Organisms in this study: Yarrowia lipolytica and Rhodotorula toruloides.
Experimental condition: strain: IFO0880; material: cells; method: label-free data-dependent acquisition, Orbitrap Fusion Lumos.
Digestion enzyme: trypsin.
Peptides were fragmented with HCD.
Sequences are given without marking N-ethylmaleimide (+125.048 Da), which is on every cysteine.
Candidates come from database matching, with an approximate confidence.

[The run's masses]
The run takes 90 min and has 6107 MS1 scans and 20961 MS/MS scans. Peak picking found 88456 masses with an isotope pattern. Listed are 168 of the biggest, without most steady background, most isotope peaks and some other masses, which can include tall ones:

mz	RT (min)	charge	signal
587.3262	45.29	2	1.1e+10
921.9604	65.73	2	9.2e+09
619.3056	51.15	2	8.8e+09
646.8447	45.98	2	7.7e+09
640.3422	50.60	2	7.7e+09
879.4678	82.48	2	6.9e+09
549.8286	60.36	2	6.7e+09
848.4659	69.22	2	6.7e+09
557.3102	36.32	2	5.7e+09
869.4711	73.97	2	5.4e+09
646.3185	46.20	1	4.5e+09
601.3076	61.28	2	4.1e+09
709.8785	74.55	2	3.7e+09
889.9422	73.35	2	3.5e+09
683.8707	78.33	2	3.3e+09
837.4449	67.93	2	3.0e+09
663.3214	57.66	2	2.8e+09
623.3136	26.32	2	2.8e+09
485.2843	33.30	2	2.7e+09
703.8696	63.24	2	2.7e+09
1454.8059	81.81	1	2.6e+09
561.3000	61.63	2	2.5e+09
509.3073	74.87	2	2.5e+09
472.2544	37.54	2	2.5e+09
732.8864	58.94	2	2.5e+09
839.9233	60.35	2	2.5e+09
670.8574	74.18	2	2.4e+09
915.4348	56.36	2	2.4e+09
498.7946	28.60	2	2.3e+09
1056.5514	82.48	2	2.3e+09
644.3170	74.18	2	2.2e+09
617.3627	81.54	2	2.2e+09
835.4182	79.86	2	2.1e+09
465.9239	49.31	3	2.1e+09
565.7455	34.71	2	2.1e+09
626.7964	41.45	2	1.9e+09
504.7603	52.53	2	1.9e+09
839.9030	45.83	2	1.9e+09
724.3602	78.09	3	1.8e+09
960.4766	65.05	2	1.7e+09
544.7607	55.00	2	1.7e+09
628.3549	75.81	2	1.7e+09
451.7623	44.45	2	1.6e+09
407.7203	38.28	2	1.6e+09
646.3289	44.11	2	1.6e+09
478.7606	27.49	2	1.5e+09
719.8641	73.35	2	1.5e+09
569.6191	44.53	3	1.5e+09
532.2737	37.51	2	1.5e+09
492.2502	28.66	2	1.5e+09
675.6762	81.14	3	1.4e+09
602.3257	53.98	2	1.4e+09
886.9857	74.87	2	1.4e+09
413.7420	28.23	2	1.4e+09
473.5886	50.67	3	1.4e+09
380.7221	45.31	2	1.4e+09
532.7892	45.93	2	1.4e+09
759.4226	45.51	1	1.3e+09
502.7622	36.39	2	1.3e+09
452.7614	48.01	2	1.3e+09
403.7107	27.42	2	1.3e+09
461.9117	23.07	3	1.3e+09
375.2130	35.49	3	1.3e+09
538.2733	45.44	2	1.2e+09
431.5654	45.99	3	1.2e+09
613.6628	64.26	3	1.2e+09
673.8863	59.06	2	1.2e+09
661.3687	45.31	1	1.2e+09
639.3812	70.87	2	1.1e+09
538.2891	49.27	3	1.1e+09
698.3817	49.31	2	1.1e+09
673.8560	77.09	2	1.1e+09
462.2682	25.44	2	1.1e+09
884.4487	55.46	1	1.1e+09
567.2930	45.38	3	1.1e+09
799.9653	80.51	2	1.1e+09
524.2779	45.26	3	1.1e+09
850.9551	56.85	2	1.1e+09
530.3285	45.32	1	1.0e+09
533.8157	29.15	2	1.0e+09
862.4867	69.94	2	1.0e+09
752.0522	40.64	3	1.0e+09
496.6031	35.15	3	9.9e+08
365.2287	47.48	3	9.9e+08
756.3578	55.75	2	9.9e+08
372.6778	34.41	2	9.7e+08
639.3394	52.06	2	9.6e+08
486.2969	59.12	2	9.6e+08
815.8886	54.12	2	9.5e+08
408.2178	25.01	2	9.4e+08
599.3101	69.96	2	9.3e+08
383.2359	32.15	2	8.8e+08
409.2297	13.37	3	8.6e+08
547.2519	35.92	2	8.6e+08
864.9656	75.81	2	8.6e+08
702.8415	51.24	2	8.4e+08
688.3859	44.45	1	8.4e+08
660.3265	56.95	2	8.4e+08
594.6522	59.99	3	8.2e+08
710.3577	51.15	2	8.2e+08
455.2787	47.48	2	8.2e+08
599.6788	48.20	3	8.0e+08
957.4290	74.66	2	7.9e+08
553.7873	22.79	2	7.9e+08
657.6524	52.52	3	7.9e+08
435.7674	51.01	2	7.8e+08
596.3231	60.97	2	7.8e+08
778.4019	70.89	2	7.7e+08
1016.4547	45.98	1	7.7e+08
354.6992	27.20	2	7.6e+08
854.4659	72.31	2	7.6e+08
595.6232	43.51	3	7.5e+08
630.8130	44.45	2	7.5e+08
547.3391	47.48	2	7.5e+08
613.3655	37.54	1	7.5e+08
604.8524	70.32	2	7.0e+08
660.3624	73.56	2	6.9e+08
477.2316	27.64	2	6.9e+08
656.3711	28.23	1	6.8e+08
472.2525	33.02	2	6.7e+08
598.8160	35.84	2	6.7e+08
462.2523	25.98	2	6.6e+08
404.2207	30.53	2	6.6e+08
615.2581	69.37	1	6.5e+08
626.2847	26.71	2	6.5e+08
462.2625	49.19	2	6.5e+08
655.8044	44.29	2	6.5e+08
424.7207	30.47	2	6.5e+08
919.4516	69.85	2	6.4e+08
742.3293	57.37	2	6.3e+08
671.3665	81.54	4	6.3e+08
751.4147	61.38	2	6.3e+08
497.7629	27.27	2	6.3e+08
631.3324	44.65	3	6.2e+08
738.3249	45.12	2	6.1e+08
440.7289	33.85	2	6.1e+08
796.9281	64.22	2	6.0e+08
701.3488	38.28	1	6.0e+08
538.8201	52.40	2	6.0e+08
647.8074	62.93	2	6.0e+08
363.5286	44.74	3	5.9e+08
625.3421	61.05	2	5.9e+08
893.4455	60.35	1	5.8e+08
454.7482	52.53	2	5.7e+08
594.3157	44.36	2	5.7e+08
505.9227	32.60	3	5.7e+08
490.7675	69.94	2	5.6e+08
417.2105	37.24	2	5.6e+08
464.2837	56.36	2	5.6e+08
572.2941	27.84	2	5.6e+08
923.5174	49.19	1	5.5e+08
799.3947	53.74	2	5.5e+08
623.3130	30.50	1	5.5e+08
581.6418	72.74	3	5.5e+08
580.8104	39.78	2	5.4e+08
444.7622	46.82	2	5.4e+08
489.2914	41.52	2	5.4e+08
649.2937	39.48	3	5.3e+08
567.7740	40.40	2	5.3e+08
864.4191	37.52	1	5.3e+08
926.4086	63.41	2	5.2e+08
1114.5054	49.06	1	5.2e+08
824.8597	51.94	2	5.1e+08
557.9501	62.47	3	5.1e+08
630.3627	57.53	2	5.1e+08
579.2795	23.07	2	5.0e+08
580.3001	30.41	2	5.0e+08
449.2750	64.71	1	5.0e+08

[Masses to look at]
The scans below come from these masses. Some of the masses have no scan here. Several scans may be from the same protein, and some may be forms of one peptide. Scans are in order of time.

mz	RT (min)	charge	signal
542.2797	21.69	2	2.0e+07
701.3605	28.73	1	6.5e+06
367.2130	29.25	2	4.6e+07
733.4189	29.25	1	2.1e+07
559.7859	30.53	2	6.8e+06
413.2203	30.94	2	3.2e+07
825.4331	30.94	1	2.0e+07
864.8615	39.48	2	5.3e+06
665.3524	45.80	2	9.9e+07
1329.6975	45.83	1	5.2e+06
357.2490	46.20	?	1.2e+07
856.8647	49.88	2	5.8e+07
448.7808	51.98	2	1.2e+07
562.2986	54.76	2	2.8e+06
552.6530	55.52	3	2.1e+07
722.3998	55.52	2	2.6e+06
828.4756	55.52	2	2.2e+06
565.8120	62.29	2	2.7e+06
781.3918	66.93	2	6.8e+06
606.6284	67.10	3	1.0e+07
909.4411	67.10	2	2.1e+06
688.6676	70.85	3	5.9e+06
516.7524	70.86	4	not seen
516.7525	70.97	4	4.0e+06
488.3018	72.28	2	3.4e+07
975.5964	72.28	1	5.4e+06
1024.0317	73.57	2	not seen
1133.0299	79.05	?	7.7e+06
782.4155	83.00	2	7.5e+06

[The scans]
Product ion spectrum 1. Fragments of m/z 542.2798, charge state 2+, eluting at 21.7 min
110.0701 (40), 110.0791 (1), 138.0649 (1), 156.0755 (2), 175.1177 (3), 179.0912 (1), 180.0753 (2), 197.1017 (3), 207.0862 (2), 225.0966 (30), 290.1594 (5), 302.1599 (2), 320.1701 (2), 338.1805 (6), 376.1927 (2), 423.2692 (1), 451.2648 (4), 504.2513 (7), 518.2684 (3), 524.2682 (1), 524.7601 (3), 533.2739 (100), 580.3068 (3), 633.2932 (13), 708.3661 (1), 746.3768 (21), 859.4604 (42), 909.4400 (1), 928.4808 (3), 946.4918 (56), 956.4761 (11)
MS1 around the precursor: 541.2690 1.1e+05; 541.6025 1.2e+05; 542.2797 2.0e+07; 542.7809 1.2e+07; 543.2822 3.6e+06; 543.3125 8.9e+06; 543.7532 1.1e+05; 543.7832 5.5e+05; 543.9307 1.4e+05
Ions assigned: imm(H) at 110.0701, y1 at 175.1177, a2 at 197.1017, b2-H2O at 207.0862, b2 at 225.0966, b3-H2O at 320.1701, b3 at 338.1805, y3 at 376.1927, a4 at 423.2692, b4 at 451.2648, y4 at 504.2513, precursor-H2O²⁺ at 533.2739, b5 at 580.3068, y5 at 633.2932, b6 at 708.3661, y6 at 746.3768, y7 at 859.4604, b8 at 909.4400, y8-H2O at 928.4808, y8 at 946.4918
First choice: HSLLEQSNR
Confidence in the match: very strong
From: DUF803 domain membrane protein (FGENESH: predicted gene_10.272, A0A0K3CIT2)

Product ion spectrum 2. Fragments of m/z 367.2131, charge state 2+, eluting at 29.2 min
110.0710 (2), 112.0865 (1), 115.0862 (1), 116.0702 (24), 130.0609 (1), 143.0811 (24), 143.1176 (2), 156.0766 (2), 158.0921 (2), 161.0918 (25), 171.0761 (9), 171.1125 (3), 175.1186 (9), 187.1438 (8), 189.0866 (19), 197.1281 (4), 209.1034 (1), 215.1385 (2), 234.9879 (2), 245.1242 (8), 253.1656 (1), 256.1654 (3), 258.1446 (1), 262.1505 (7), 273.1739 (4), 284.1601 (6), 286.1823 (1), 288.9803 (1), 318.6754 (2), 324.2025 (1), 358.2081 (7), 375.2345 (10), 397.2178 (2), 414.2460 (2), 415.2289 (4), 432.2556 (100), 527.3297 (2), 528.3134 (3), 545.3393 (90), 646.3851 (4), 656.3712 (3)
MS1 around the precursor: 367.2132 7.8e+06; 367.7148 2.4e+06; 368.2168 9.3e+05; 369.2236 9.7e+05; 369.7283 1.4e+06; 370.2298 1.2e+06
Ions assigned: imm(R-NH3) at 112.0865, LG-CO internal at 143.1176, y1-NH3 at 158.0921, a2 at 161.0918, b2-H2O at 171.0761, LG internal at 171.1125, y1 at 175.1186, TL-CO internal at 187.1438, b2 at 189.0866, TL-H2O internal at 197.1281, TL internal at 215.1385, y2-NH3 at 245.1242, GLS internal at 258.1446, y2 at 262.1505, y5²⁺ at 273.1739, b3-H2O at 284.1601, precursor-H2O²⁺ at 358.2081, y3 at 375.2345, y4-H2O at 414.2460, y4-NH3 at 415.2289, y4 at 432.2556, y5-H2O at 527.3297, y5-NH3 at 528.3134, y5 at 545.3393, y6 at 646.3851
First choice: STLGLSR
Confidence in the match: very strong
From: Peroxisomal biogenesis factor 11 (Rt10032_c05g2463, A0A511KEU1)

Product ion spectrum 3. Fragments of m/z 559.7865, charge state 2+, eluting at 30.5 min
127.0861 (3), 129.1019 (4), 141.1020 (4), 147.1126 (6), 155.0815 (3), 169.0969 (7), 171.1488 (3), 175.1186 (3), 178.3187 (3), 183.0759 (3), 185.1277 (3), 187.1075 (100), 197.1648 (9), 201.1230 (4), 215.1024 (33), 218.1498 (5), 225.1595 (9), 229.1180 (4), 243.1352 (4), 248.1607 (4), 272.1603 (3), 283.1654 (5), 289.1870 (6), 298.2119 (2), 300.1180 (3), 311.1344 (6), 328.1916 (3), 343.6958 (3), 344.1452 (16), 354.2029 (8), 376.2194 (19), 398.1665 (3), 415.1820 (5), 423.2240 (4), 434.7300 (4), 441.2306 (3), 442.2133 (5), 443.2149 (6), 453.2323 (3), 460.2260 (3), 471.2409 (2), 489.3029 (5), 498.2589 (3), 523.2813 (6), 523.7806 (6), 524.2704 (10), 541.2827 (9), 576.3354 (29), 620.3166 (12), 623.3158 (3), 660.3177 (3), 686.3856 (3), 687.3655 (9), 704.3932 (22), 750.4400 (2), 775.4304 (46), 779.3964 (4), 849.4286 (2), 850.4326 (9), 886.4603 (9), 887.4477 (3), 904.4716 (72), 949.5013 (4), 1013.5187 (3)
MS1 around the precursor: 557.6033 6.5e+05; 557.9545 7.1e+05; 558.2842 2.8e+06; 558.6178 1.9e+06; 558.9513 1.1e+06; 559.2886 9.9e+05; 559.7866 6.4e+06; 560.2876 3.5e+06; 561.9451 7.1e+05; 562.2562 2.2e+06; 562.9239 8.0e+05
Ions assigned: y1-H2O at 129.1019, y1 at 147.1126, a2 at 187.1075, y2-NH3 at 201.1230, b2 at 215.1024, y2 at 218.1498, VE internal at 229.1180, y3-NH3 at 272.1603, y3 at 289.1870, y7-H2O²⁺ at 343.6958, b3 at 344.1452, y4 at 376.2194, b4 at 415.1820, y5 at 489.3029, y6 at 576.3354, y7-H2O at 686.3856, y7-NH3 at 687.3655, y7 at 704.3932, y8 at 775.4304, y9-H2O at 886.4603, y9-NH3 at 887.4477, y9 at 904.4716
First choice: DVEAQSLSAAK
Confidence in the match: very strong
From: BY PROTMAP: gi|472584684|gb|EMS22270.1| centromeric protein E (Cenp-e protein) [Rhodosporidium toruloides NP11] gi|647399209|emb|CDR43760.1| RHTO0S08e05336g1_1 [Rhodosporidium toruloides] (FGENESH: predicted gene_5.475, A0A0K3CBD6)

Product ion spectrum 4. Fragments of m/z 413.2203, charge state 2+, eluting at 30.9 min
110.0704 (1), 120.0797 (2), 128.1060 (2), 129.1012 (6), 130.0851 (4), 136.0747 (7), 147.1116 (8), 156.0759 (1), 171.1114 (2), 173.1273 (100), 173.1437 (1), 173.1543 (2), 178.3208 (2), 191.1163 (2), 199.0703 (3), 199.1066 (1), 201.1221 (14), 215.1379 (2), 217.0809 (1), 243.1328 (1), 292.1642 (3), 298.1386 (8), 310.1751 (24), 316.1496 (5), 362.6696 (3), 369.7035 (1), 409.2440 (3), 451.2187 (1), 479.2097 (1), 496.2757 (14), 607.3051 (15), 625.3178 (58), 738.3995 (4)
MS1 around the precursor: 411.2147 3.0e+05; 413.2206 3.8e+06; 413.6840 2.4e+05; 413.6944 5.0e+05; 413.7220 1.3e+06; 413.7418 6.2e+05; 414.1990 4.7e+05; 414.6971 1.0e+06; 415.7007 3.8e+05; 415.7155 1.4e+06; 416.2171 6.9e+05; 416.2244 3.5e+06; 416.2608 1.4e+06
Ions assigned: y1-H2O at 129.1012, y1-NH3 at 130.0851, imm(Y) at 136.0747, y1 at 147.1116, a2 at 173.1273, ES-H2O internal at 199.0703, b2 at 201.1221, LE-CO internal at 215.1379, ES internal at 217.0809, LE internal at 243.1328, y2-H2O at 292.1642, ESV-H2O internal at 298.1386, y2 at 310.1751, ESV internal at 316.1496, y6²⁺ at 369.7035, y3 at 409.2440, ESVY internal at 479.2097, y4 at 496.2757, y5-H2O at 607.3051, y5 at 625.3178, y6 at 738.3995
First choice: SLESVYK
Confidence in the match: very strong
From: BY PROTMAP: gi|472583864|gb|EMS21480.1| Ras GTPase-activating protein [Rhodosporidium toruloides NP11] gi|647403649|emb|CDR49740.1| RHTO0S31e00562g1_1 [Rhodosporidium toruloides] (FGENESH: predicted gene_16.47, A0A0K3CRN1)

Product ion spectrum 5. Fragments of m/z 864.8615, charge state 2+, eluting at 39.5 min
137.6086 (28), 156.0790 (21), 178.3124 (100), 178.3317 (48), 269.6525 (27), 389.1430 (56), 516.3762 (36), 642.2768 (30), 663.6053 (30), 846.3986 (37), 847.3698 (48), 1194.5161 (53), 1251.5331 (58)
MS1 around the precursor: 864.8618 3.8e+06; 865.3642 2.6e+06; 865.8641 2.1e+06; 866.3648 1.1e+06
Ions assigned: b3-H2O at 389.1430, y10 at 1194.5161, y11 at 1251.5331
First choice: EYNAGPNLDMQM(+15.99)SDK
Confidence in the match: very weak
Lower-ranked matches: EYNAGPNLDM(+15.99)QMSDK [very weak]
From: Glycogen debranching enzyme (FGENESH: predicted gene_2.643, A0A0K3C9R9), if the peptide is right

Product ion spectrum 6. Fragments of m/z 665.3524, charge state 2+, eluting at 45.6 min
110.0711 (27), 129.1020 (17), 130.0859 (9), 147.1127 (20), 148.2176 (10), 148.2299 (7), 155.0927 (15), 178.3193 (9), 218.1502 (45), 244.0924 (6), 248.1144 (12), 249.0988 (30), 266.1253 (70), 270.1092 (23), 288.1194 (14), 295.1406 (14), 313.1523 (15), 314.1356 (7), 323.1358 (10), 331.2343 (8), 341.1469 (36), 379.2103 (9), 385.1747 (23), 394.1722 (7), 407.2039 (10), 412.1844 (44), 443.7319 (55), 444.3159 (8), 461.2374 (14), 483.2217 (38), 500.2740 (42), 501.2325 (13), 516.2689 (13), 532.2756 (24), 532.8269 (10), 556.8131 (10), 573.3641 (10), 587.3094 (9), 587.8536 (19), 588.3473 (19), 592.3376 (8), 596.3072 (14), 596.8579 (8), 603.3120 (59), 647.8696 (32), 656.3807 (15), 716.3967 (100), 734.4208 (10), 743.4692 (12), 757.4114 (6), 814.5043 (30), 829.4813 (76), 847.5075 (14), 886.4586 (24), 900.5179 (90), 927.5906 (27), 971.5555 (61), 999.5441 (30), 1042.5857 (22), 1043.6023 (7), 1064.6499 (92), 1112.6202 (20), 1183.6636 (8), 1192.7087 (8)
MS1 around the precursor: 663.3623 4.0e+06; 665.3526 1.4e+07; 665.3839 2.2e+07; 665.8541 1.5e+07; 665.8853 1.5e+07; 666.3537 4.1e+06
Ions assigned: y1-H2O at 129.1020, y1-NH3 at 130.0859, y1 at 147.1127, y2 at 218.1502, NE internal at 244.0924, b3-H2O at 270.1092, b3 at 288.1194, b4-H2O at 341.1469, b5-H2O at 412.1844, y4 at 461.2374, b6-H2O at 483.2217, b6 at 501.2325, y5 at 532.2756, b7-H2O at 596.3072, y6 at 603.3120, y7 at 716.3967, y8 at 829.4813, y9 at 900.5179, y10 at 971.5555, y11 at 1042.5857
First choice: EGTAAAILAANEAK
Confidence in the match: very strong
From: CCHC-type domain-containing protein (Rt10032_c13g5063, A0A511KME6)
Further peaks fit a co-eluting peptide: HQHLAGIELIAK [z=2] - b2 at 266.1253, y3 at 331.2343, b4 at 516.2689, y5 at 573.3641, b5 at 587.3094, y7 at 743.4692, b7 at 757.4114, y8 at 814.5043, b8 at 886.4586, y9 at 927.5906, b9 at 999.5441, y10 at 1064.6499, b10 at 1112.6202, b11 at 1183.6636, y11 at 1192.7087

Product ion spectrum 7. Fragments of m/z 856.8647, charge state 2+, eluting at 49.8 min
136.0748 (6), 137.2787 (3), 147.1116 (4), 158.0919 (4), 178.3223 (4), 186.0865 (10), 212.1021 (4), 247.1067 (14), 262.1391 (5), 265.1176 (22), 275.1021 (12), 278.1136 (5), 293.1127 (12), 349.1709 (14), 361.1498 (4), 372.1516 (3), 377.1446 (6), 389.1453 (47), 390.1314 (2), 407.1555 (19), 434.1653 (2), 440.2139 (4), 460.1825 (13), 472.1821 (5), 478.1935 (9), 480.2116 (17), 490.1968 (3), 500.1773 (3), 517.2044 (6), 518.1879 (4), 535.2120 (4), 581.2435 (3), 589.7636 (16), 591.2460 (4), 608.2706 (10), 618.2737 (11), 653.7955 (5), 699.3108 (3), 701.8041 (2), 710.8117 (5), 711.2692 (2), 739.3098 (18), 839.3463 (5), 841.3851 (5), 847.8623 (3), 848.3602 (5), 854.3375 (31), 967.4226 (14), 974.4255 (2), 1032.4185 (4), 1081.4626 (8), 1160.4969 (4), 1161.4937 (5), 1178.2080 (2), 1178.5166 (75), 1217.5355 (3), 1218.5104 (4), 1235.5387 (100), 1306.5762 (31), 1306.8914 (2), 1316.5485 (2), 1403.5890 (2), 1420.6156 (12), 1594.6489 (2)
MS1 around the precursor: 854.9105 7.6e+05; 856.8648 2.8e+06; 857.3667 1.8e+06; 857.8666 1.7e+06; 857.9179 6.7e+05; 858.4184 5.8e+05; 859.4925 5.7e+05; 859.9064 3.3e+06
Ions assigned: imm(Y) at 136.0748, y1 at 147.1116, NA-CO internal at 158.0919, NA internal at 186.0865, PN internal at 212.1021, y2 at 262.1391, a2 at 265.1176, b2-H2O at 275.1021, YN internal at 278.1136, b2 at 293.1127, y3 at 349.1709, b3-H2O at 389.1453, b3-NH3 at 390.1314, b3 at 407.1555, PNLD internal at 440.2139, b4-H2O at 460.1825, b4 at 478.1935, y4 at 480.2116, b5-H2O at 517.2044, b5-NH3 at 518.1879, b5 at 535.2120, y10-NH3²⁺ at 581.2435, y10²⁺ at 589.7636, y5-NH3 at 591.2460, y5 at 608.2706, y11²⁺ at 618.2737, y12²⁺ at 653.7955, PNLDMQ internal at 699.3108, y13-H2O²⁺ at 701.8041, y13²⁺ at 710.8117, y6 at 739.3098, b8-H2O at 841.3851, precursor-H2O²⁺ at 847.8623, precursor-NH3²⁺ at 848.3602, y7 at 854.3375, y8 at 967.4226, b9 at 974.4255, y9 at 1081.4626, y10-H2O at 1160.4969, y10-NH3 at 1161.4937, y10 at 1178.5166, y11-H2O at 1217.5355, y11-NH3 at 1218.5104, y11 at 1235.5387, y12 at 1306.5762, y13-NH3 at 1403.5890, y13 at 1420.6156
First choice: EYNAGPNLDMQMSDK
Confidence in the match: very strong
From: Glycogen debranching enzyme (FGENESH: predicted gene_2.643, A0A0K3C9R9)

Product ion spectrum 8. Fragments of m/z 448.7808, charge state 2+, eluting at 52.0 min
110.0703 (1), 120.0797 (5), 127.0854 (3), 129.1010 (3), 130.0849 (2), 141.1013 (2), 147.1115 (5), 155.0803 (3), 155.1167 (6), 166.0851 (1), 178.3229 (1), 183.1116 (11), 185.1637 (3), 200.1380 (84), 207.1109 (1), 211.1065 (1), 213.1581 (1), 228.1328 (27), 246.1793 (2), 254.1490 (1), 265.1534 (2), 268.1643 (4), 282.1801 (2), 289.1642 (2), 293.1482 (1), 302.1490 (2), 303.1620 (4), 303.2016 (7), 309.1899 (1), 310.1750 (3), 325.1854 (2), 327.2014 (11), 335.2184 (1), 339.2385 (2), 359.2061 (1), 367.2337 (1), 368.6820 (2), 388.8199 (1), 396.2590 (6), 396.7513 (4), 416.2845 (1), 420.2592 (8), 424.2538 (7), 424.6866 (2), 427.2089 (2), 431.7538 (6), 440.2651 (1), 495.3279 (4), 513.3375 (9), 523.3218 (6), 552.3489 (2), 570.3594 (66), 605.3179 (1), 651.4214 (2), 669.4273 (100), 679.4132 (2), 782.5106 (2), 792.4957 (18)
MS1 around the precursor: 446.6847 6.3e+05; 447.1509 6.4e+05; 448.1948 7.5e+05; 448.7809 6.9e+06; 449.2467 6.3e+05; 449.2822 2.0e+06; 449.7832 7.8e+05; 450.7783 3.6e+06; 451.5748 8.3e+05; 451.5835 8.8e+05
Ions assigned: GP-CO internal at 127.0854, y1-H2O at 129.1010, y1-NH3 at 130.0849, y1 at 147.1115, GP internal at 155.0803, LV-CO internal at 185.1637, a2 at 200.1380, b2-NH3 at 211.1065, LV internal at 213.1581, b2 at 228.1328, y2 at 246.1793, VGP internal at 254.1490, GPL internal at 268.1643, y3 at 303.2016, b3-H2O at 309.1899, b3-NH3 at 310.1750, GPLG internal at 325.1854, b3 at 327.2014, y7²⁺ at 335.2184, LVGP internal at 367.2337, y4 at 416.2845, precursor-NH3²⁺ at 440.2651, y5 at 513.3375, y6 at 570.3594, y7 at 669.4273, y8 at 782.5106
First choice: NLVGPLGVK
Confidence in the match: very strong
From: Glycogen debranching enzyme (FGENESH: predicted gene_2.643, A0A0K3C9R9)

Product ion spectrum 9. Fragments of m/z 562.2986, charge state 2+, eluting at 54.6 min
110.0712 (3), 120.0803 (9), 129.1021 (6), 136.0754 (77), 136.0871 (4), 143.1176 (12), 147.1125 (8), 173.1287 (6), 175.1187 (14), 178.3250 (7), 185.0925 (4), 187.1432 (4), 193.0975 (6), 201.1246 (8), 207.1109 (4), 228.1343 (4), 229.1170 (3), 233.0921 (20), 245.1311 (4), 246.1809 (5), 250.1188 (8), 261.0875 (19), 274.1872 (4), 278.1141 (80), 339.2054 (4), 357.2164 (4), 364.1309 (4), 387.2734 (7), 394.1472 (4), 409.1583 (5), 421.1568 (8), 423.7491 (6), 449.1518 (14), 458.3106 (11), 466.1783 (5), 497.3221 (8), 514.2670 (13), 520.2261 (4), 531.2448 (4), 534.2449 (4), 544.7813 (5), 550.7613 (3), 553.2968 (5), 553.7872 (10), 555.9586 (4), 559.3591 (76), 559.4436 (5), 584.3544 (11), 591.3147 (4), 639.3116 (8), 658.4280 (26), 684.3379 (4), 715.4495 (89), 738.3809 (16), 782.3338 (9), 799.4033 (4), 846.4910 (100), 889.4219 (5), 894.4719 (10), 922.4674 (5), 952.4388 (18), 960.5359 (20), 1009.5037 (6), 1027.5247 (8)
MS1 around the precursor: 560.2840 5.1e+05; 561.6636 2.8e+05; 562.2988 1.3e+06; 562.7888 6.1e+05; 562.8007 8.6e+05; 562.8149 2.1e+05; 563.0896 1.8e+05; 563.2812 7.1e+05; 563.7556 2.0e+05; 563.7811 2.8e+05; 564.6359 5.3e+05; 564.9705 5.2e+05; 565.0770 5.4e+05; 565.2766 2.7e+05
Ions assigned: imm(Y) at 136.0754, VT-CO internal at 173.1287, y1 at 175.1187, VT internal at 201.1246, a2 at 250.1188, b2-NH3 at 261.0875, y2 at 274.1872, b2 at 278.1141, y3 at 387.2734, b3 at 409.1583, y8²⁺ at 423.7491, b4-NH3 at 449.1518, y4 at 458.3106, b4 at 466.1783, precursor-H2O²⁺ at 553.2968, precursor-NH3²⁺ at 553.7872, y5 at 559.3591, y6 at 658.4280, y7 at 715.4495, y8 at 846.4910, y9 at 960.5359
First choice: YNMGVTAIVR
Confidence in the match: very strong
From: UDP-glucose:glycoprotein glucosyltransferase (Rt10032_c03g1250, A0A511KA22)

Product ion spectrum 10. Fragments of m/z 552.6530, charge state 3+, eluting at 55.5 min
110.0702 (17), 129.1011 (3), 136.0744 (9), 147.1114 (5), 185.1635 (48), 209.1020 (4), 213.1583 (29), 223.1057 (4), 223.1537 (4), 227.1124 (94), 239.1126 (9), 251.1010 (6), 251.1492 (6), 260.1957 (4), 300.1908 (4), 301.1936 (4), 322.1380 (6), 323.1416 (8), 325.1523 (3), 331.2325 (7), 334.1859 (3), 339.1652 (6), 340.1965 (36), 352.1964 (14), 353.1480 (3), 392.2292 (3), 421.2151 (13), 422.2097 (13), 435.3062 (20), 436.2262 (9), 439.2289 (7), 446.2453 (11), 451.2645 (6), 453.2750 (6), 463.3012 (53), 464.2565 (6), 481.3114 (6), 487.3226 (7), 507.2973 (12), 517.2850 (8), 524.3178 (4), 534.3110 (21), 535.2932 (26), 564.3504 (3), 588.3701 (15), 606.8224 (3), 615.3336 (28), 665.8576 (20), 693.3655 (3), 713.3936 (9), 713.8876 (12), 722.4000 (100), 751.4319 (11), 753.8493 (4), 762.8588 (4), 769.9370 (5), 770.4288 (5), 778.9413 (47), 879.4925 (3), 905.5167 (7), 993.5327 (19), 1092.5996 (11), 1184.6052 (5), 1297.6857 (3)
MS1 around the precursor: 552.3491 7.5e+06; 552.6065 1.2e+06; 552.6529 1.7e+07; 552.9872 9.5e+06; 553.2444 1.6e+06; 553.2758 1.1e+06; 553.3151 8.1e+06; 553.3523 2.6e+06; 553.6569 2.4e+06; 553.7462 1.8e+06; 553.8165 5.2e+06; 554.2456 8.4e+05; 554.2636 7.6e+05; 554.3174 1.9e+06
Ions assigned: imm(H) at 110.0702, y1-H2O at 129.1011, imm(Y) at 136.0744, y1 at 147.1114, a2 at 185.1635, b2 at 213.1583, TH internal at 239.1126, y2 at 260.1957, YTG internal at 322.1380, y3 at 331.2325, LTH-H2O internal at 334.1859, LTH internal at 352.1964, LTHV internal at 451.2645, y5 at 487.3226, b5 at 564.3504, y6 at 588.3701, y11-NH3²⁺ at 606.8224, y11²⁺ at 615.3336, y12²⁺ at 665.8576, y13-H2O²⁺ at 713.3936, y13-NH3²⁺ at 713.8876, y13²⁺ at 722.4000, y7 at 751.4319, y14-H2O²⁺ at 769.9370, y14-NH3²⁺ at 770.4288, y14²⁺ at 778.9413, y8 at 879.4925, b8 at 905.5167, y9 at 993.5327, y10 at 1092.5996
First choice: VLLTHVNQYTGVALK
Confidence in the match: very strong
From: H/ACA ribonucleoprotein complex subunit GAR1 (Rt10032_c02g0663, A0A511K9L0)

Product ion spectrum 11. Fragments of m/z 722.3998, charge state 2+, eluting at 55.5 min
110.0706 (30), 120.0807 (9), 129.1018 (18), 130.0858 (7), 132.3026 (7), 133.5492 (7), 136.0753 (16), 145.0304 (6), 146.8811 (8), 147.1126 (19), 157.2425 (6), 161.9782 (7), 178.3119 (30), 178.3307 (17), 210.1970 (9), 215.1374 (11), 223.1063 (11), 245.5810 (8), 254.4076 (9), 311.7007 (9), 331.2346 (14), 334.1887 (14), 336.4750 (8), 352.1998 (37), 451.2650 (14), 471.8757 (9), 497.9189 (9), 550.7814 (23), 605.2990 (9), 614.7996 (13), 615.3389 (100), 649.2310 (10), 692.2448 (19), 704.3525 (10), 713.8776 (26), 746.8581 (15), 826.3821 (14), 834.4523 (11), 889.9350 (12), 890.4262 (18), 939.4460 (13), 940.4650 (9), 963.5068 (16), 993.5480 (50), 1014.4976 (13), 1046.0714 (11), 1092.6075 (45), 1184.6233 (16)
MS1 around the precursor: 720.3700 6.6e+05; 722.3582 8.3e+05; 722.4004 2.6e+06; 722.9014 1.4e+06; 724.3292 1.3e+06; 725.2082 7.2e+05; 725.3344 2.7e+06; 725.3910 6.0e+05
Compared with scan 10, the neutral mass is about 212.15 Da lighter. The two peak together, so the shorter may have broken off the longer in the ion source. The peaks in common include that scan's y1, y3, y9, y10 and y11²⁺. Moved by the same mass: scan 10's b5 to 352.1998 (b3 here).
Ions assigned: imm(H) at 110.0706, y1-H2O at 129.1018, y1-NH3 at 130.0858, imm(Y) at 136.0753, y1 at 147.1126, b2 at 215.1374, y3 at 331.2346, b3-H2O at 334.1887, b3 at 352.1998, b4 at 451.2650, y11²⁺ at 615.3389, precursor-NH3²⁺ at 713.8776, b8-NH3 at 940.4650, y9 at 993.5480, b9 at 1014.4976, y10 at 1092.6075, b11 at 1184.6233
First choice: LTHVNQYTGVALK
Confidence in the match: very strong
From: H/ACA ribonucleoprotein complex subunit GAR1 (Rt10032_c02g0663, A0A511K9L0)

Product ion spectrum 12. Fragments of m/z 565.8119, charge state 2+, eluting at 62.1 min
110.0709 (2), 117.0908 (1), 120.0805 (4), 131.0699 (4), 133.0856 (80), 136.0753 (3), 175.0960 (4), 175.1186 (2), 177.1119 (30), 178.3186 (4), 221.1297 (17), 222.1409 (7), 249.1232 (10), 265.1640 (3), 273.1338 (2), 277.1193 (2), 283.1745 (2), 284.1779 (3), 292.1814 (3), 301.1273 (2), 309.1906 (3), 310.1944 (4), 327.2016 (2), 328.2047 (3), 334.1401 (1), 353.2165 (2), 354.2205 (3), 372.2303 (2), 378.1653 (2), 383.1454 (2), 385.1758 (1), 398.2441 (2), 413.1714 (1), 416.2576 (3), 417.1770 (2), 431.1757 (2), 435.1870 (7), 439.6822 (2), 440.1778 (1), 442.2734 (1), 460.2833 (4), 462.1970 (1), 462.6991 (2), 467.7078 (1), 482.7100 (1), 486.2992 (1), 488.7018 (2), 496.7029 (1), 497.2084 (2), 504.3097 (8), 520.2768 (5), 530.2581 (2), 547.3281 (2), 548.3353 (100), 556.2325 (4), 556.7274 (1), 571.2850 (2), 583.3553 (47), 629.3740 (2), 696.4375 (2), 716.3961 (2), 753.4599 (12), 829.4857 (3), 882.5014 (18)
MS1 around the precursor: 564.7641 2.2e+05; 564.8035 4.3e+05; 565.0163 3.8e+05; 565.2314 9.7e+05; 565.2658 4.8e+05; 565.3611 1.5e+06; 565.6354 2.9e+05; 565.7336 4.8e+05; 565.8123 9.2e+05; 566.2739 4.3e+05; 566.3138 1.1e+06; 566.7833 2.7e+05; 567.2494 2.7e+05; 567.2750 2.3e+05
Ions assigned: imm(F) at 120.0805, y1 at 175.1186, a2 at 221.1297, b2 at 249.1232, y5-H2O²⁺ at 283.1745, y5²⁺ at 292.1814, FEG internal at 334.1401, b3 at 378.1653, b4-H2O at 417.1770, b4 at 435.1870, y4 at 486.2992, b5-H2O at 530.2581, y5 at 583.3553, y6 at 696.4375, y7 at 753.4599, y8 at 882.5014
First choice: TFEGIPPLTR
Confidence in the match: very strong
From: Regulator of volume decrease after cellular swelling-domain containing protein (FGENESH: predicted gene_15.244, A0A0K3CQX0)

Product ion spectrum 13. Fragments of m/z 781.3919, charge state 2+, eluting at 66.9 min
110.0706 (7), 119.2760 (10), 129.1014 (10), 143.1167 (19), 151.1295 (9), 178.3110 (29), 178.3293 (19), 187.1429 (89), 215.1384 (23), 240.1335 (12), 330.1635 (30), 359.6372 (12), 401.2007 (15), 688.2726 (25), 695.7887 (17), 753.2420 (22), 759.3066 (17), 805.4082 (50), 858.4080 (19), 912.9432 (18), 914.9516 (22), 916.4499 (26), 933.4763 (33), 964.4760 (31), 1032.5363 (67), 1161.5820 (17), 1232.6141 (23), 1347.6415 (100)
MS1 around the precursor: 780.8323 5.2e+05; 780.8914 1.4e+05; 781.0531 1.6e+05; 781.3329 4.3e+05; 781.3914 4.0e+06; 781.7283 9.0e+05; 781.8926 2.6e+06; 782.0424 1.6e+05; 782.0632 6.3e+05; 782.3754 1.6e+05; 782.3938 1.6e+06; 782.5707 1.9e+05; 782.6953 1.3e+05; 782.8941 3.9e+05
Ions assigned: y1-H2O at 129.1014, a2 at 187.1429, b2 at 215.1384, b3 at 330.1635, b4 at 401.2007, y7 at 805.4082, y8-NH3 at 916.4499, y8 at 933.4763, y9 at 1032.5363, y10 at 1161.5820, y11 at 1232.6141, y12 at 1347.6415
First choice: TIDAEVQGEMLDLK
Confidence in the match: strong
From: histidine kinase (FGENESH: predicted gene_12.203, A0A0K3CNB3)

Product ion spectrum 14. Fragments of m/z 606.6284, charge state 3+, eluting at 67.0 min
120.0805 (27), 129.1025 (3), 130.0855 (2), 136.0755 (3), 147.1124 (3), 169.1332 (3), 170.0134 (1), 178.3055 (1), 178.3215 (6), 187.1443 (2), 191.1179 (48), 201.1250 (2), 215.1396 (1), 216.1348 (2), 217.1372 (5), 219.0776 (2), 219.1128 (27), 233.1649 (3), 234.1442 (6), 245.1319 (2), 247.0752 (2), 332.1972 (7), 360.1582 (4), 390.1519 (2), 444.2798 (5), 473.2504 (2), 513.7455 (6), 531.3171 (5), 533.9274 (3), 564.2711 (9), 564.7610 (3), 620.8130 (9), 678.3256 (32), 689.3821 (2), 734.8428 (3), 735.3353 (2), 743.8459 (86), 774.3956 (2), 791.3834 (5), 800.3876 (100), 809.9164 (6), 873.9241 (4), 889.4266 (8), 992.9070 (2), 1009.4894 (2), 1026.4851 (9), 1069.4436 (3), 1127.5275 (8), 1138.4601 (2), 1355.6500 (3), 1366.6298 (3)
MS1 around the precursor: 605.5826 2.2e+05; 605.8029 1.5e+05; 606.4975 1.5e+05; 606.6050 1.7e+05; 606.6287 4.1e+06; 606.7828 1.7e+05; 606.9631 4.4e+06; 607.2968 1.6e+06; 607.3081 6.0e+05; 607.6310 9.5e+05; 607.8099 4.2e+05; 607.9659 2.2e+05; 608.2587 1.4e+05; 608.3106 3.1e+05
Ions assigned: imm(F) at 120.0805, y1-H2O at 129.1025, y1-NH3 at 130.0855, y1 at 147.1124, IT-CO internal at 187.1443, a2 at 191.1179, LS internal at 201.1250, IT internal at 215.1396, y2-H2O at 216.1348, LM-CO internal at 217.1372, MD-CO internal at 219.0776, b2 at 219.1128, y2 at 234.1442, LM internal at 245.1319, MD internal at 247.0752, b3 at 332.1972, LMD internal at 360.1582, y4 at 444.2798, y9²⁺ at 513.7455, y5 at 531.3171, y14³⁺ at 533.9274, y10²⁺ at 564.2711, y11²⁺ at 620.8130, y12²⁺ at 678.3256, y13-H2O²⁺ at 734.8428, y13-NH3²⁺ at 735.3353, y13²⁺ at 743.8459, y7 at 774.3956, y14-H2O²⁺ at 791.3834, y14²⁺ at 800.3876, y15²⁺ at 873.9241, y8 at 889.4266, y9 at 1026.4851, y10 at 1127.5275, y12 at 1355.6500
First choice: AFLMDITHDNESPLSK
Confidence in the match: very strong
From: Glycogen debranching enzyme (FGENESH: predicted gene_2.643, A0A0K3C9R9)

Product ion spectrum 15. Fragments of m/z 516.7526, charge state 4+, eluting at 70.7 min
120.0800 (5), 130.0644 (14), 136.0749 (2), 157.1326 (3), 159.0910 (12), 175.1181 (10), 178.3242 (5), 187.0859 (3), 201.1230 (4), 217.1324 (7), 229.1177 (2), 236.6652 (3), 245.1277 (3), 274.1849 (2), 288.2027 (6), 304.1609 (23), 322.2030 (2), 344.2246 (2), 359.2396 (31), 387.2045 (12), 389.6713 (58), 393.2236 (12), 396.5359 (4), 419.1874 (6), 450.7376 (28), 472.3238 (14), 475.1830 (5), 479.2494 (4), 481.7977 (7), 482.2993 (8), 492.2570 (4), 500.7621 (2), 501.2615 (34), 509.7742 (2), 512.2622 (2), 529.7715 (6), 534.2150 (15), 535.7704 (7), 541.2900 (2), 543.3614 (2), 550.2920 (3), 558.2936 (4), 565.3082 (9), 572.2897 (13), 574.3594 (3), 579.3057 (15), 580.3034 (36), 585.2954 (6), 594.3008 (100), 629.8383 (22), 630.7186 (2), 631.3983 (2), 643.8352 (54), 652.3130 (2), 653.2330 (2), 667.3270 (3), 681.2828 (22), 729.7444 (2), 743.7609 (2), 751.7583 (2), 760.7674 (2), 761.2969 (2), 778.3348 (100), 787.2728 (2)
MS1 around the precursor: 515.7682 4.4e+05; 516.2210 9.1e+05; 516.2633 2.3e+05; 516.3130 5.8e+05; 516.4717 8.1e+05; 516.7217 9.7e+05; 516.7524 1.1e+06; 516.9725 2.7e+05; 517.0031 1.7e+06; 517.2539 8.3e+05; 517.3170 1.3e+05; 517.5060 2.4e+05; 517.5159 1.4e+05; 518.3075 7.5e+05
Ions assigned: imm(F) at 120.0800, imm(W) at 159.0910, y1 at 175.1181, LD-CO internal at 201.1230, FP-CO internal at 217.1324, LD internal at 229.1177, FP internal at 245.1277, y2 at 304.1609, TWV internal at 387.2045, y6²⁺ at 389.6713, b6²⁺ at 393.2236, b9³⁺ at 396.5359, y3 at 419.1874, b7²⁺ at 450.7376, PFDD internal at 475.1830, b8-H2O²⁺ at 492.2570, b8²⁺ at 501.2615, y4 at 534.2150, b9-H2O²⁺ at 585.2954, b9²⁺ at 594.3008, b10²⁺ at 643.8352, y5 at 681.2828, y6 at 778.3348
First choice: RRFPLDDTWVPFDDER
Confidence in the match: very strong
From: Glycogen debranching enzyme (FGENESH: predicted gene_2.643, A0A0K3C9R9)

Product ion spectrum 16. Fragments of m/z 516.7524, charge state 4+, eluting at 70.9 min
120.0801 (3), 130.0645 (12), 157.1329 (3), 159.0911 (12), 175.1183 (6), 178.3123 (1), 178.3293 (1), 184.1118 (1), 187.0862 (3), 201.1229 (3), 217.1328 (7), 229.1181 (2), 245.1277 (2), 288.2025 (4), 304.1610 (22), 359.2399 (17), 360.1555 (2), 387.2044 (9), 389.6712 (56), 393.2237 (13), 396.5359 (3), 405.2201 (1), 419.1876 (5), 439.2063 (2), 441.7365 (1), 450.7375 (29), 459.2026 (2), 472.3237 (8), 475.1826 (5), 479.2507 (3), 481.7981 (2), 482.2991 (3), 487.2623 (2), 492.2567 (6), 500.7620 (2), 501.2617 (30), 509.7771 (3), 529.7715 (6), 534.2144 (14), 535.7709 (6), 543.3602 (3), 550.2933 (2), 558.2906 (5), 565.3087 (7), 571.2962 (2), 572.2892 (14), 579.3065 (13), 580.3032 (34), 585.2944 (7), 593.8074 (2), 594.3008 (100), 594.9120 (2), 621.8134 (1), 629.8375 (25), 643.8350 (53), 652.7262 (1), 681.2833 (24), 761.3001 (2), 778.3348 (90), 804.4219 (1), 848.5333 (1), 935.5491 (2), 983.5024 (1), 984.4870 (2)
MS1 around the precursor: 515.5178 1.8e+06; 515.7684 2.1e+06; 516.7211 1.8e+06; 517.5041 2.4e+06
The same precursor as scan 15 and at about the same time. Shared peaks include that scan's b10²⁺, y1, y2, y3, y4, y5, y6 and y6²⁺.
Ions assigned: imm(F) at 120.0801, imm(W) at 159.0911, y1 at 175.1183, LD-CO internal at 201.1229, FP-CO internal at 217.1328, LD internal at 229.1181, FP internal at 245.1277, y2 at 304.1610, PFD internal at 360.1555, TWV internal at 387.2044, y6²⁺ at 389.6712, b6²⁺ at 393.2237, b9³⁺ at 396.5359, y3 at 419.1876, y7²⁺ at 439.2063, b7-H2O²⁺ at 441.7365, b7²⁺ at 450.7375, PFDD internal at 475.1826, b8-H2O²⁺ at 492.2567, b8²⁺ at 501.2617, y4 at 534.2144, b9-H2O²⁺ at 585.2944, b9²⁺ at 594.3008, b10²⁺ at 643.8350, y5 at 681.2833, y6 at 778.3348, b8-H2O at 983.5024, b8-NH3 at 984.4870
First choice: RRFPLDDTWVPFDDER
Confidence in the match: very strong
From: Glycogen debranching enzyme (FGENESH: predicted gene_2.643, A0A0K3C9R9)

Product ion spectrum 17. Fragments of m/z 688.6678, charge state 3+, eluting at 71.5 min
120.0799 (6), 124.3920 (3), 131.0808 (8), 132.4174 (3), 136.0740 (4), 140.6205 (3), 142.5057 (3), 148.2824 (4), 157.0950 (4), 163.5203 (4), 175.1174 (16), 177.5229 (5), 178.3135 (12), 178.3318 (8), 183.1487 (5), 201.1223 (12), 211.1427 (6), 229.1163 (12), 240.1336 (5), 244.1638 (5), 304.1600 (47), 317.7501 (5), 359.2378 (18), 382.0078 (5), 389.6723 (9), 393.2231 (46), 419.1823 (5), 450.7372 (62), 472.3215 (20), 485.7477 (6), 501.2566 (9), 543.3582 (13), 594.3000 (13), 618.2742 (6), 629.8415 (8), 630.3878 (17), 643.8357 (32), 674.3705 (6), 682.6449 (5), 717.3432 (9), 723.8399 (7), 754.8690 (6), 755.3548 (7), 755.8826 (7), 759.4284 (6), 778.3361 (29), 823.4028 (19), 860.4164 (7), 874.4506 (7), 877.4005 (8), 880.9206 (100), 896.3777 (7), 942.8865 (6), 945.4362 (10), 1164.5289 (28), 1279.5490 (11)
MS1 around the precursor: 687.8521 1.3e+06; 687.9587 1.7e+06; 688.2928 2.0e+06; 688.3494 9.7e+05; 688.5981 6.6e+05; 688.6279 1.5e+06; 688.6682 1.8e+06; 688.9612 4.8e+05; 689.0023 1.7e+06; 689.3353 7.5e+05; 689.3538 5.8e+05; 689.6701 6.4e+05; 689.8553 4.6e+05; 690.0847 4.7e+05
Same neutral mass as scan 15, in a different charge state. Shared peaks include scan 15's b8²⁺, b9²⁺, b10²⁺, y1, y2, y3, y6 and y6²⁺.
Ions assigned: imm(F) at 120.0799, y1 at 175.1174, PL-CO internal at 183.1487, LD-CO internal at 201.1223, PL internal at 211.1427, LD internal at 229.1163, y2 at 304.1600, y6²⁺ at 389.6723, b6²⁺ at 393.2231, y3 at 419.1823, b7²⁺ at 450.7372, b8²⁺ at 501.2566, b9²⁺ at 594.3000, b10²⁺ at 643.8357, y6 at 778.3361, b13²⁺ at 823.4028, y7 at 877.4005, b14²⁺ at 880.9206, b15²⁺ at 945.4362, y9 at 1164.5289, y10 at 1279.5490
First choice: RRFPLDDTWVPFDDER
Confidence in the match: very strong
From: Glycogen debranching enzyme (FGENESH: predicted gene_2.643, A0A0K3C9R9)

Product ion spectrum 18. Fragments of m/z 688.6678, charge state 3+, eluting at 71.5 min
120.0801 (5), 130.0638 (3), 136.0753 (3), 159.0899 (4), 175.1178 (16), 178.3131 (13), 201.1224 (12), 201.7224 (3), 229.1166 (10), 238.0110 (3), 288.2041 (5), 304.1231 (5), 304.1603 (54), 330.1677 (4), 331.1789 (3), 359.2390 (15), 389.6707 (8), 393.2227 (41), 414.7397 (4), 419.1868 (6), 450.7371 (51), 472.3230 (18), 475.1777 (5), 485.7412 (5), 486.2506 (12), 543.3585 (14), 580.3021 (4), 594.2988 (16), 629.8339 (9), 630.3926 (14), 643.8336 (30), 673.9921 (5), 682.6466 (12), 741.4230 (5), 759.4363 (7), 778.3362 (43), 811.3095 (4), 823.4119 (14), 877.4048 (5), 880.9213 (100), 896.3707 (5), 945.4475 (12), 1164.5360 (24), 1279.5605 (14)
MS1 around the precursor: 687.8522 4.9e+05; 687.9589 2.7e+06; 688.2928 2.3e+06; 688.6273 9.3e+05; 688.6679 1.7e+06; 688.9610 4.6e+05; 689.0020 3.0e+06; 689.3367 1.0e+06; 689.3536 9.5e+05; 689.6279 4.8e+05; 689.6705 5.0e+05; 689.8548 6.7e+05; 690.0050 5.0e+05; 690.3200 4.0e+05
The same precursor as scan 17 and at about the same time. The peaks in common include that scan's y1, y2, y3, y6, y6²⁺, y7, y9 and y10.
Ions assigned: imm(F) at 120.0801, imm(W) at 159.0899, y1 at 175.1178, LD-CO internal at 201.1224, LD internal at 229.1166, y2 at 304.1603, y6²⁺ at 389.6707, b6²⁺ at 393.2227, y3 at 419.1868, b7²⁺ at 450.7371, PFDD internal at 475.1777, b9²⁺ at 594.2988, b10²⁺ at 643.8336, y6 at 778.3362, b13²⁺ at 823.4119, y7 at 877.4048, b14²⁺ at 880.9213, b15²⁺ at 945.4475, y9 at 1164.5360, y10 at 1279.5605
First choice: RRFPLDDTWVPFDDER
Confidence in the match: strong
From: Glycogen debranching enzyme (FGENESH: predicted gene_2.643, A0A0K3C9R9)

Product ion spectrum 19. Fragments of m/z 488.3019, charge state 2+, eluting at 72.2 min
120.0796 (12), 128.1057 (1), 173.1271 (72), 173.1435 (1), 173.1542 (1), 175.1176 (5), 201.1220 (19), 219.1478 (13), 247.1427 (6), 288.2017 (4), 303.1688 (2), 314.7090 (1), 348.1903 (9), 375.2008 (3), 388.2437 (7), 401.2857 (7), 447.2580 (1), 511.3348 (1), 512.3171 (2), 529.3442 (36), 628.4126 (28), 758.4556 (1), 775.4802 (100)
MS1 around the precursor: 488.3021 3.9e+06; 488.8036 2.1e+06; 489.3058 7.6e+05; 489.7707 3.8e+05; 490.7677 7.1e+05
Ions assigned: imm(F) at 120.0796, a2 at 173.1271, y1 at 175.1176, b2 at 201.1220, FV-CO internal at 219.1478, FV internal at 247.1427, y2 at 288.2017, y5²⁺ at 314.7090, b3 at 348.1903, FVQ internal at 375.2008, y6²⁺ at 388.2437, y3 at 401.2857, b4 at 447.2580, y4-H2O at 511.3348, y4-NH3 at 512.3171, y4 at 529.3442, y5 at 628.4126, y6-NH3 at 758.4556, y6 at 775.4802
First choice: SIFVQLIR
Confidence in the match: very strong
From: BY PROTMAP: gi|472583864|gb|EMS21480.1| Ras GTPase-activating protein [Rhodosporidium toruloides NP11] gi|647403649|emb|CDR49740.1| RHTO0S31e00562g1_1 [Rhodosporidium toruloides] (FGENESH: predicted gene_16.47, A0A0K3CRN1)

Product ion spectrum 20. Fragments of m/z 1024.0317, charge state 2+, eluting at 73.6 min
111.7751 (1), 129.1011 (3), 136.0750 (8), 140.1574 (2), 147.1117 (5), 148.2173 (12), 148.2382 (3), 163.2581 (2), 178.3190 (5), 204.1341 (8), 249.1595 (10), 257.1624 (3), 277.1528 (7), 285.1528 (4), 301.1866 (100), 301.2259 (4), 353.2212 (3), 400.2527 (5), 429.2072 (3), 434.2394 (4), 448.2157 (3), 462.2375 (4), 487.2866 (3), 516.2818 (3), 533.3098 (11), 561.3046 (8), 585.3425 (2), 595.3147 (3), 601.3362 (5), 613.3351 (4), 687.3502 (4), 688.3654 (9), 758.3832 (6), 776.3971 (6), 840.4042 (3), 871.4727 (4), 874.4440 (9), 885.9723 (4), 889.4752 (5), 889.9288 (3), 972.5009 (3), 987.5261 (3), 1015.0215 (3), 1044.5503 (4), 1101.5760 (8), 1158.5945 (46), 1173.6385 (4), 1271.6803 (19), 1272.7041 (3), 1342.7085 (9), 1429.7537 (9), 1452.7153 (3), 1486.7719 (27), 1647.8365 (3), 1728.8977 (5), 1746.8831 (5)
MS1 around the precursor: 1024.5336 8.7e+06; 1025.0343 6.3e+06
Ions assigned: y1-H2O at 129.1011, imm(Y) at 136.0750, y1 at 147.1117, y2 at 204.1341, a2 at 249.1595, b2 at 277.1528, y3 at 301.1866, y4 at 400.2527, a5 at 434.2394, b5 at 462.2375, y5 at 487.2866, a6 at 533.3098, b6 at 561.3046, y6 at 601.3362, b8-H2O at 687.3502, y7 at 688.3654, b9-H2O at 758.3832, b9 at 776.3971, b10-H2O at 871.4727, y8 at 874.4440, y20²⁺ at 885.9723, b10 at 889.4752, y9 at 987.5261, precursor-H2O²⁺ at 1015.0215, y10 at 1044.5503, y11 at 1101.5760, y12 at 1158.5945, b14 at 1173.6385, y13 at 1271.6803, y14 at 1342.7085, y15 at 1429.7537, y16 at 1486.7719, b18 at 1647.8365, b19-H2O at 1728.8977, b19 at 1746.8831
First choice: YLAGGVGSAIGGGIWSNSVPGK
Confidence in the match: very strong
From: BY PROTMAP: gi|472587049|gb|EMS24548.1| MFS transporter, siderochrome-iron transporter [Rhodosporidium toruloides NP11] gi|647394766|emb|CDR36000.1| RHTO0S01e11980g1_1 [Rhodosporidium toruloides] (FGENESH: predicted gene_2.369, A0A0K3C6P7)

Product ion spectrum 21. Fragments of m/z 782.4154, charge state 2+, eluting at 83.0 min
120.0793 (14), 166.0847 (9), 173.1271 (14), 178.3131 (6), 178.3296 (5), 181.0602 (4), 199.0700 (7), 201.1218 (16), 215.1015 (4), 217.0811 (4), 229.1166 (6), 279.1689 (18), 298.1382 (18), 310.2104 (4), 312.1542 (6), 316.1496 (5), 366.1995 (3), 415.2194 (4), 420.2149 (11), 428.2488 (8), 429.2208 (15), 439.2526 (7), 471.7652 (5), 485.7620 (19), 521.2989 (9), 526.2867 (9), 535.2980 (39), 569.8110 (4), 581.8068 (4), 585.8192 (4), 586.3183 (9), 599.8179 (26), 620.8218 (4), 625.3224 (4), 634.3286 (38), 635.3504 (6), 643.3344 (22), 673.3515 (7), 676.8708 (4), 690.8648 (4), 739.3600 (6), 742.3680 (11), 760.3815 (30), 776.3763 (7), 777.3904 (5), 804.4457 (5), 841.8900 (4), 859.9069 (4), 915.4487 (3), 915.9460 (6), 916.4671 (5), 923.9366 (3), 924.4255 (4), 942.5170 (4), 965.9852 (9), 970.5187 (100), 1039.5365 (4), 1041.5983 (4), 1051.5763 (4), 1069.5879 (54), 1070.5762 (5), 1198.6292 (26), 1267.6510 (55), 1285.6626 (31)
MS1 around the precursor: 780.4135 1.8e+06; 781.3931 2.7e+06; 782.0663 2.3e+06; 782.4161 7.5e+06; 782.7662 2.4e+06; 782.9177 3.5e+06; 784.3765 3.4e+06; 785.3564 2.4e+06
Ions assigned: imm(F) at 120.0793, y1 at 166.0847, IS-CO internal at 173.1271, ES-H2O internal at 199.0700, IS internal at 201.1218, ES internal at 217.0811, VE internal at 229.1166, y2 at 279.1689, b3-NH3 at 298.1382, PLV internal at 310.2104, VES internal at 316.1496, y3 at 366.1995, b9-H2O²⁺ at 420.2149, b4 at 428.2488, b9²⁺ at 429.2208, PLVE internal at 439.2526, b10²⁺ at 485.7620, b11-H2O²⁺ at 526.2867, b11²⁺ at 535.2980, b6 at 586.3183, b12²⁺ at 599.8179, b13-H2O²⁺ at 634.3286, b13²⁺ at 643.3344, b7 at 673.3515, b14-H2O²⁺ at 690.8648, b8-H2O at 742.3680, b8 at 760.3815, y7 at 804.4457, a10 at 942.5170, b10 at 970.5187, a11 at 1041.5983, b11-H2O at 1051.5763, b11 at 1069.5879, b12 at 1198.6292, b13-H2O at 1267.6510, b13 at 1285.6626
First choice: KGEISASSPLVESLF
Confidence in the match: very strong
From: Glycogen debranching enzyme (FGENESH: predicted gene_2.643, A0A0K3C9R9)

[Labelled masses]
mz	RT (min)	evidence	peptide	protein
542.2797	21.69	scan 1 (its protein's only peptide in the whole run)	HSLLEQSNR	DUF803 domain membrane protein (A0A0K3CIT2) (rests on one peptide)
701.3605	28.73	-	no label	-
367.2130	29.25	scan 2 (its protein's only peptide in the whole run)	STLGLSR	Peroxisomal biogenesis factor 11 (A0A511KEU1) (rests on one peptide)
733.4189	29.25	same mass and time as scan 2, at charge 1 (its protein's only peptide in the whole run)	STLGLSR	Peroxisomal biogenesis factor 11 (A0A511KEU1) (rests on one peptide)
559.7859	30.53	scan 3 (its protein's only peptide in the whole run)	DVEAQSLSAAK	BY PROTMAP: gi|472584684|gb|EMS22270.1| centromeric protein E (Cenp-e protein) [Rhodosporidium toruloides NP11] gi|647399209|emb|CDR43760.1| RHTO0S08e05336g1_1 [Rhodosporidium toruloides] (A0A0K3CBD6) (rests on one peptide)
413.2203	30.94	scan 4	SLESVYK	BY PROTMAP: gi|472583864|gb|EMS21480.1| Ras GTPase-activating protein [Rhodosporidium toruloides NP11] gi|647403649|emb|CDR49740.1| RHTO0S31e00562g1_1 [Rhodosporidium toruloides] (A0A0K3CRN1)
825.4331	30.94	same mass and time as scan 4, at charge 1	SLESVYK	BY PROTMAP: gi|472583864|gb|EMS21480.1| Ras GTPase-activating protein [Rhodosporidium toruloides NP11] gi|647403649|emb|CDR49740.1| RHTO0S31e00562g1_1 [Rhodosporidium toruloides] (A0A0K3CRN1)
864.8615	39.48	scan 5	EYNAGPNLDMQM(+15.99)SDK (only a guess)	Glycogen debranching enzyme (A0A0K3C9R9), if the peptide is right
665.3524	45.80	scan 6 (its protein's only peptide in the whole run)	EGTAAAILAANEAK	CCHC-type domain-containing protein (A0A511KME6) (rests on one peptide)
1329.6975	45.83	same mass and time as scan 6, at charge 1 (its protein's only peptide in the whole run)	EGTAAAILAANEAK	CCHC-type domain-containing protein (A0A511KME6) (rests on one peptide)
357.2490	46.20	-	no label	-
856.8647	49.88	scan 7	EYNAGPNLDMQMSDK	Glycogen debranching enzyme (A0A0K3C9R9)
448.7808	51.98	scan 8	NLVGPLGVK	Glycogen debranching enzyme (A0A0K3C9R9)
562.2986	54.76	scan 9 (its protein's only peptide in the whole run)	YNMGVTAIVR	UDP-glucose:glycoprotein glucosyltransferase (A0A511KA22) (rests on one peptide)
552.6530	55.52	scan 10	VLLTHVNQYTGVALK	H/ACA ribonucleoprotein complex subunit GAR1 (A0A511K9L0)
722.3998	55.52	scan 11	LTHVNQYTGVALK	H/ACA ribonucleoprotein complex subunit GAR1 (A0A511K9L0)
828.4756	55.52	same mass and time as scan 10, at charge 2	VLLTHVNQYTGVALK	H/ACA ribonucleoprotein complex subunit GAR1 (A0A511K9L0)
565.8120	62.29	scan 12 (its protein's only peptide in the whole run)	TFEGIPPLTR	Regulator of volume decrease after cellular swelling-domain containing protein (A0A0K3CQX0) (rests on one peptide)
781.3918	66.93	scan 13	TIDAEVQGEMLDLK	histidine kinase (A0A0K3CNB3)
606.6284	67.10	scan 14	AFLMDITHDNESPLSK	Glycogen debranching enzyme (A0A0K3C9R9)
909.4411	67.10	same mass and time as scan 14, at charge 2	AFLMDITHDNESPLSK	Glycogen debranching enzyme (A0A0K3C9R9)
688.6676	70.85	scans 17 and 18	RRFPLDDTWVPFDDER	Glycogen debranching enzyme (A0A0K3C9R9)
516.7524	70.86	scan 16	RRFPLDDTWVPFDDER	Glycogen debranching enzyme (A0A0K3C9R9)
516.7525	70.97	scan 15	RRFPLDDTWVPFDDER	Glycogen debranching enzyme (A0A0K3C9R9)
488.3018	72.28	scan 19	SIFVQLIR	BY PROTMAP: gi|472583864|gb|EMS21480.1| Ras GTPase-activating protein [Rhodosporidium toruloides NP11] gi|647403649|emb|CDR49740.1| RHTO0S31e00562g1_1 [Rhodosporidium toruloides] (A0A0K3CRN1)
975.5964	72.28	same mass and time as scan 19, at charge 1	SIFVQLIR	BY PROTMAP: gi|472583864|gb|EMS21480.1| Ras GTPase-activating protein [Rhodosporidium toruloides NP11] gi|647403649|emb|CDR49740.1| RHTO0S31e00562g1_1 [Rhodosporidium toruloides] (A0A0K3CRN1)
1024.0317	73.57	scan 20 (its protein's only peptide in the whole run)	YLAGGVGSAIGGGIWSNSVPGK	BY PROTMAP: gi|472587049|gb|EMS24548.1| MFS transporter, siderochrome-iron transporter [Rhodosporidium toruloides NP11] gi|647394766|emb|CDR36000.1| RHTO0S01e11980g1_1 [Rhodosporidium toruloides] (A0A0K3C6P7) (rests on one peptide)
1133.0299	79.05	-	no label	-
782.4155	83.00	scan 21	KGEISASSPLVESLF	Glycogen debranching enzyme (A0A0K3C9R9)

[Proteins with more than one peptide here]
- Scans 4 and 19: 2 peptides of BY PROTMAP: gi|472583864|gb|EMS21480.1| Ras GTPase-activating protein [Rhodosporidium toruloides NP11] gi|647403649|emb|CDR49740.1| RHTO0S31e00562g1_1 [Rhodosporidium toruloides] (FGENESH: predicted gene_16.47, A0A0K3CRN1). These scans cover residues 524-531 and 612-618 of its 771 residues.
- Scans 7, 8, 14, 15, 16, 17, 18 and 21: 5 peptides of Glycogen debranching enzyme (FGENESH: predicted gene_2.643, A0A0K3C9R9). These scans cover residues 511-525, 725-740, 1226-1241, 1268-1282 and 1460-1468 of its 1598 residues. Scan 5 may belong here too.
- Scans 10 and 11: 2 peptides of H/ACA ribonucleoprotein complex subunit GAR1 (Rt10032_c02g0663, A0A511K9L0). These scans cover residues 486-500 of its 698 residues.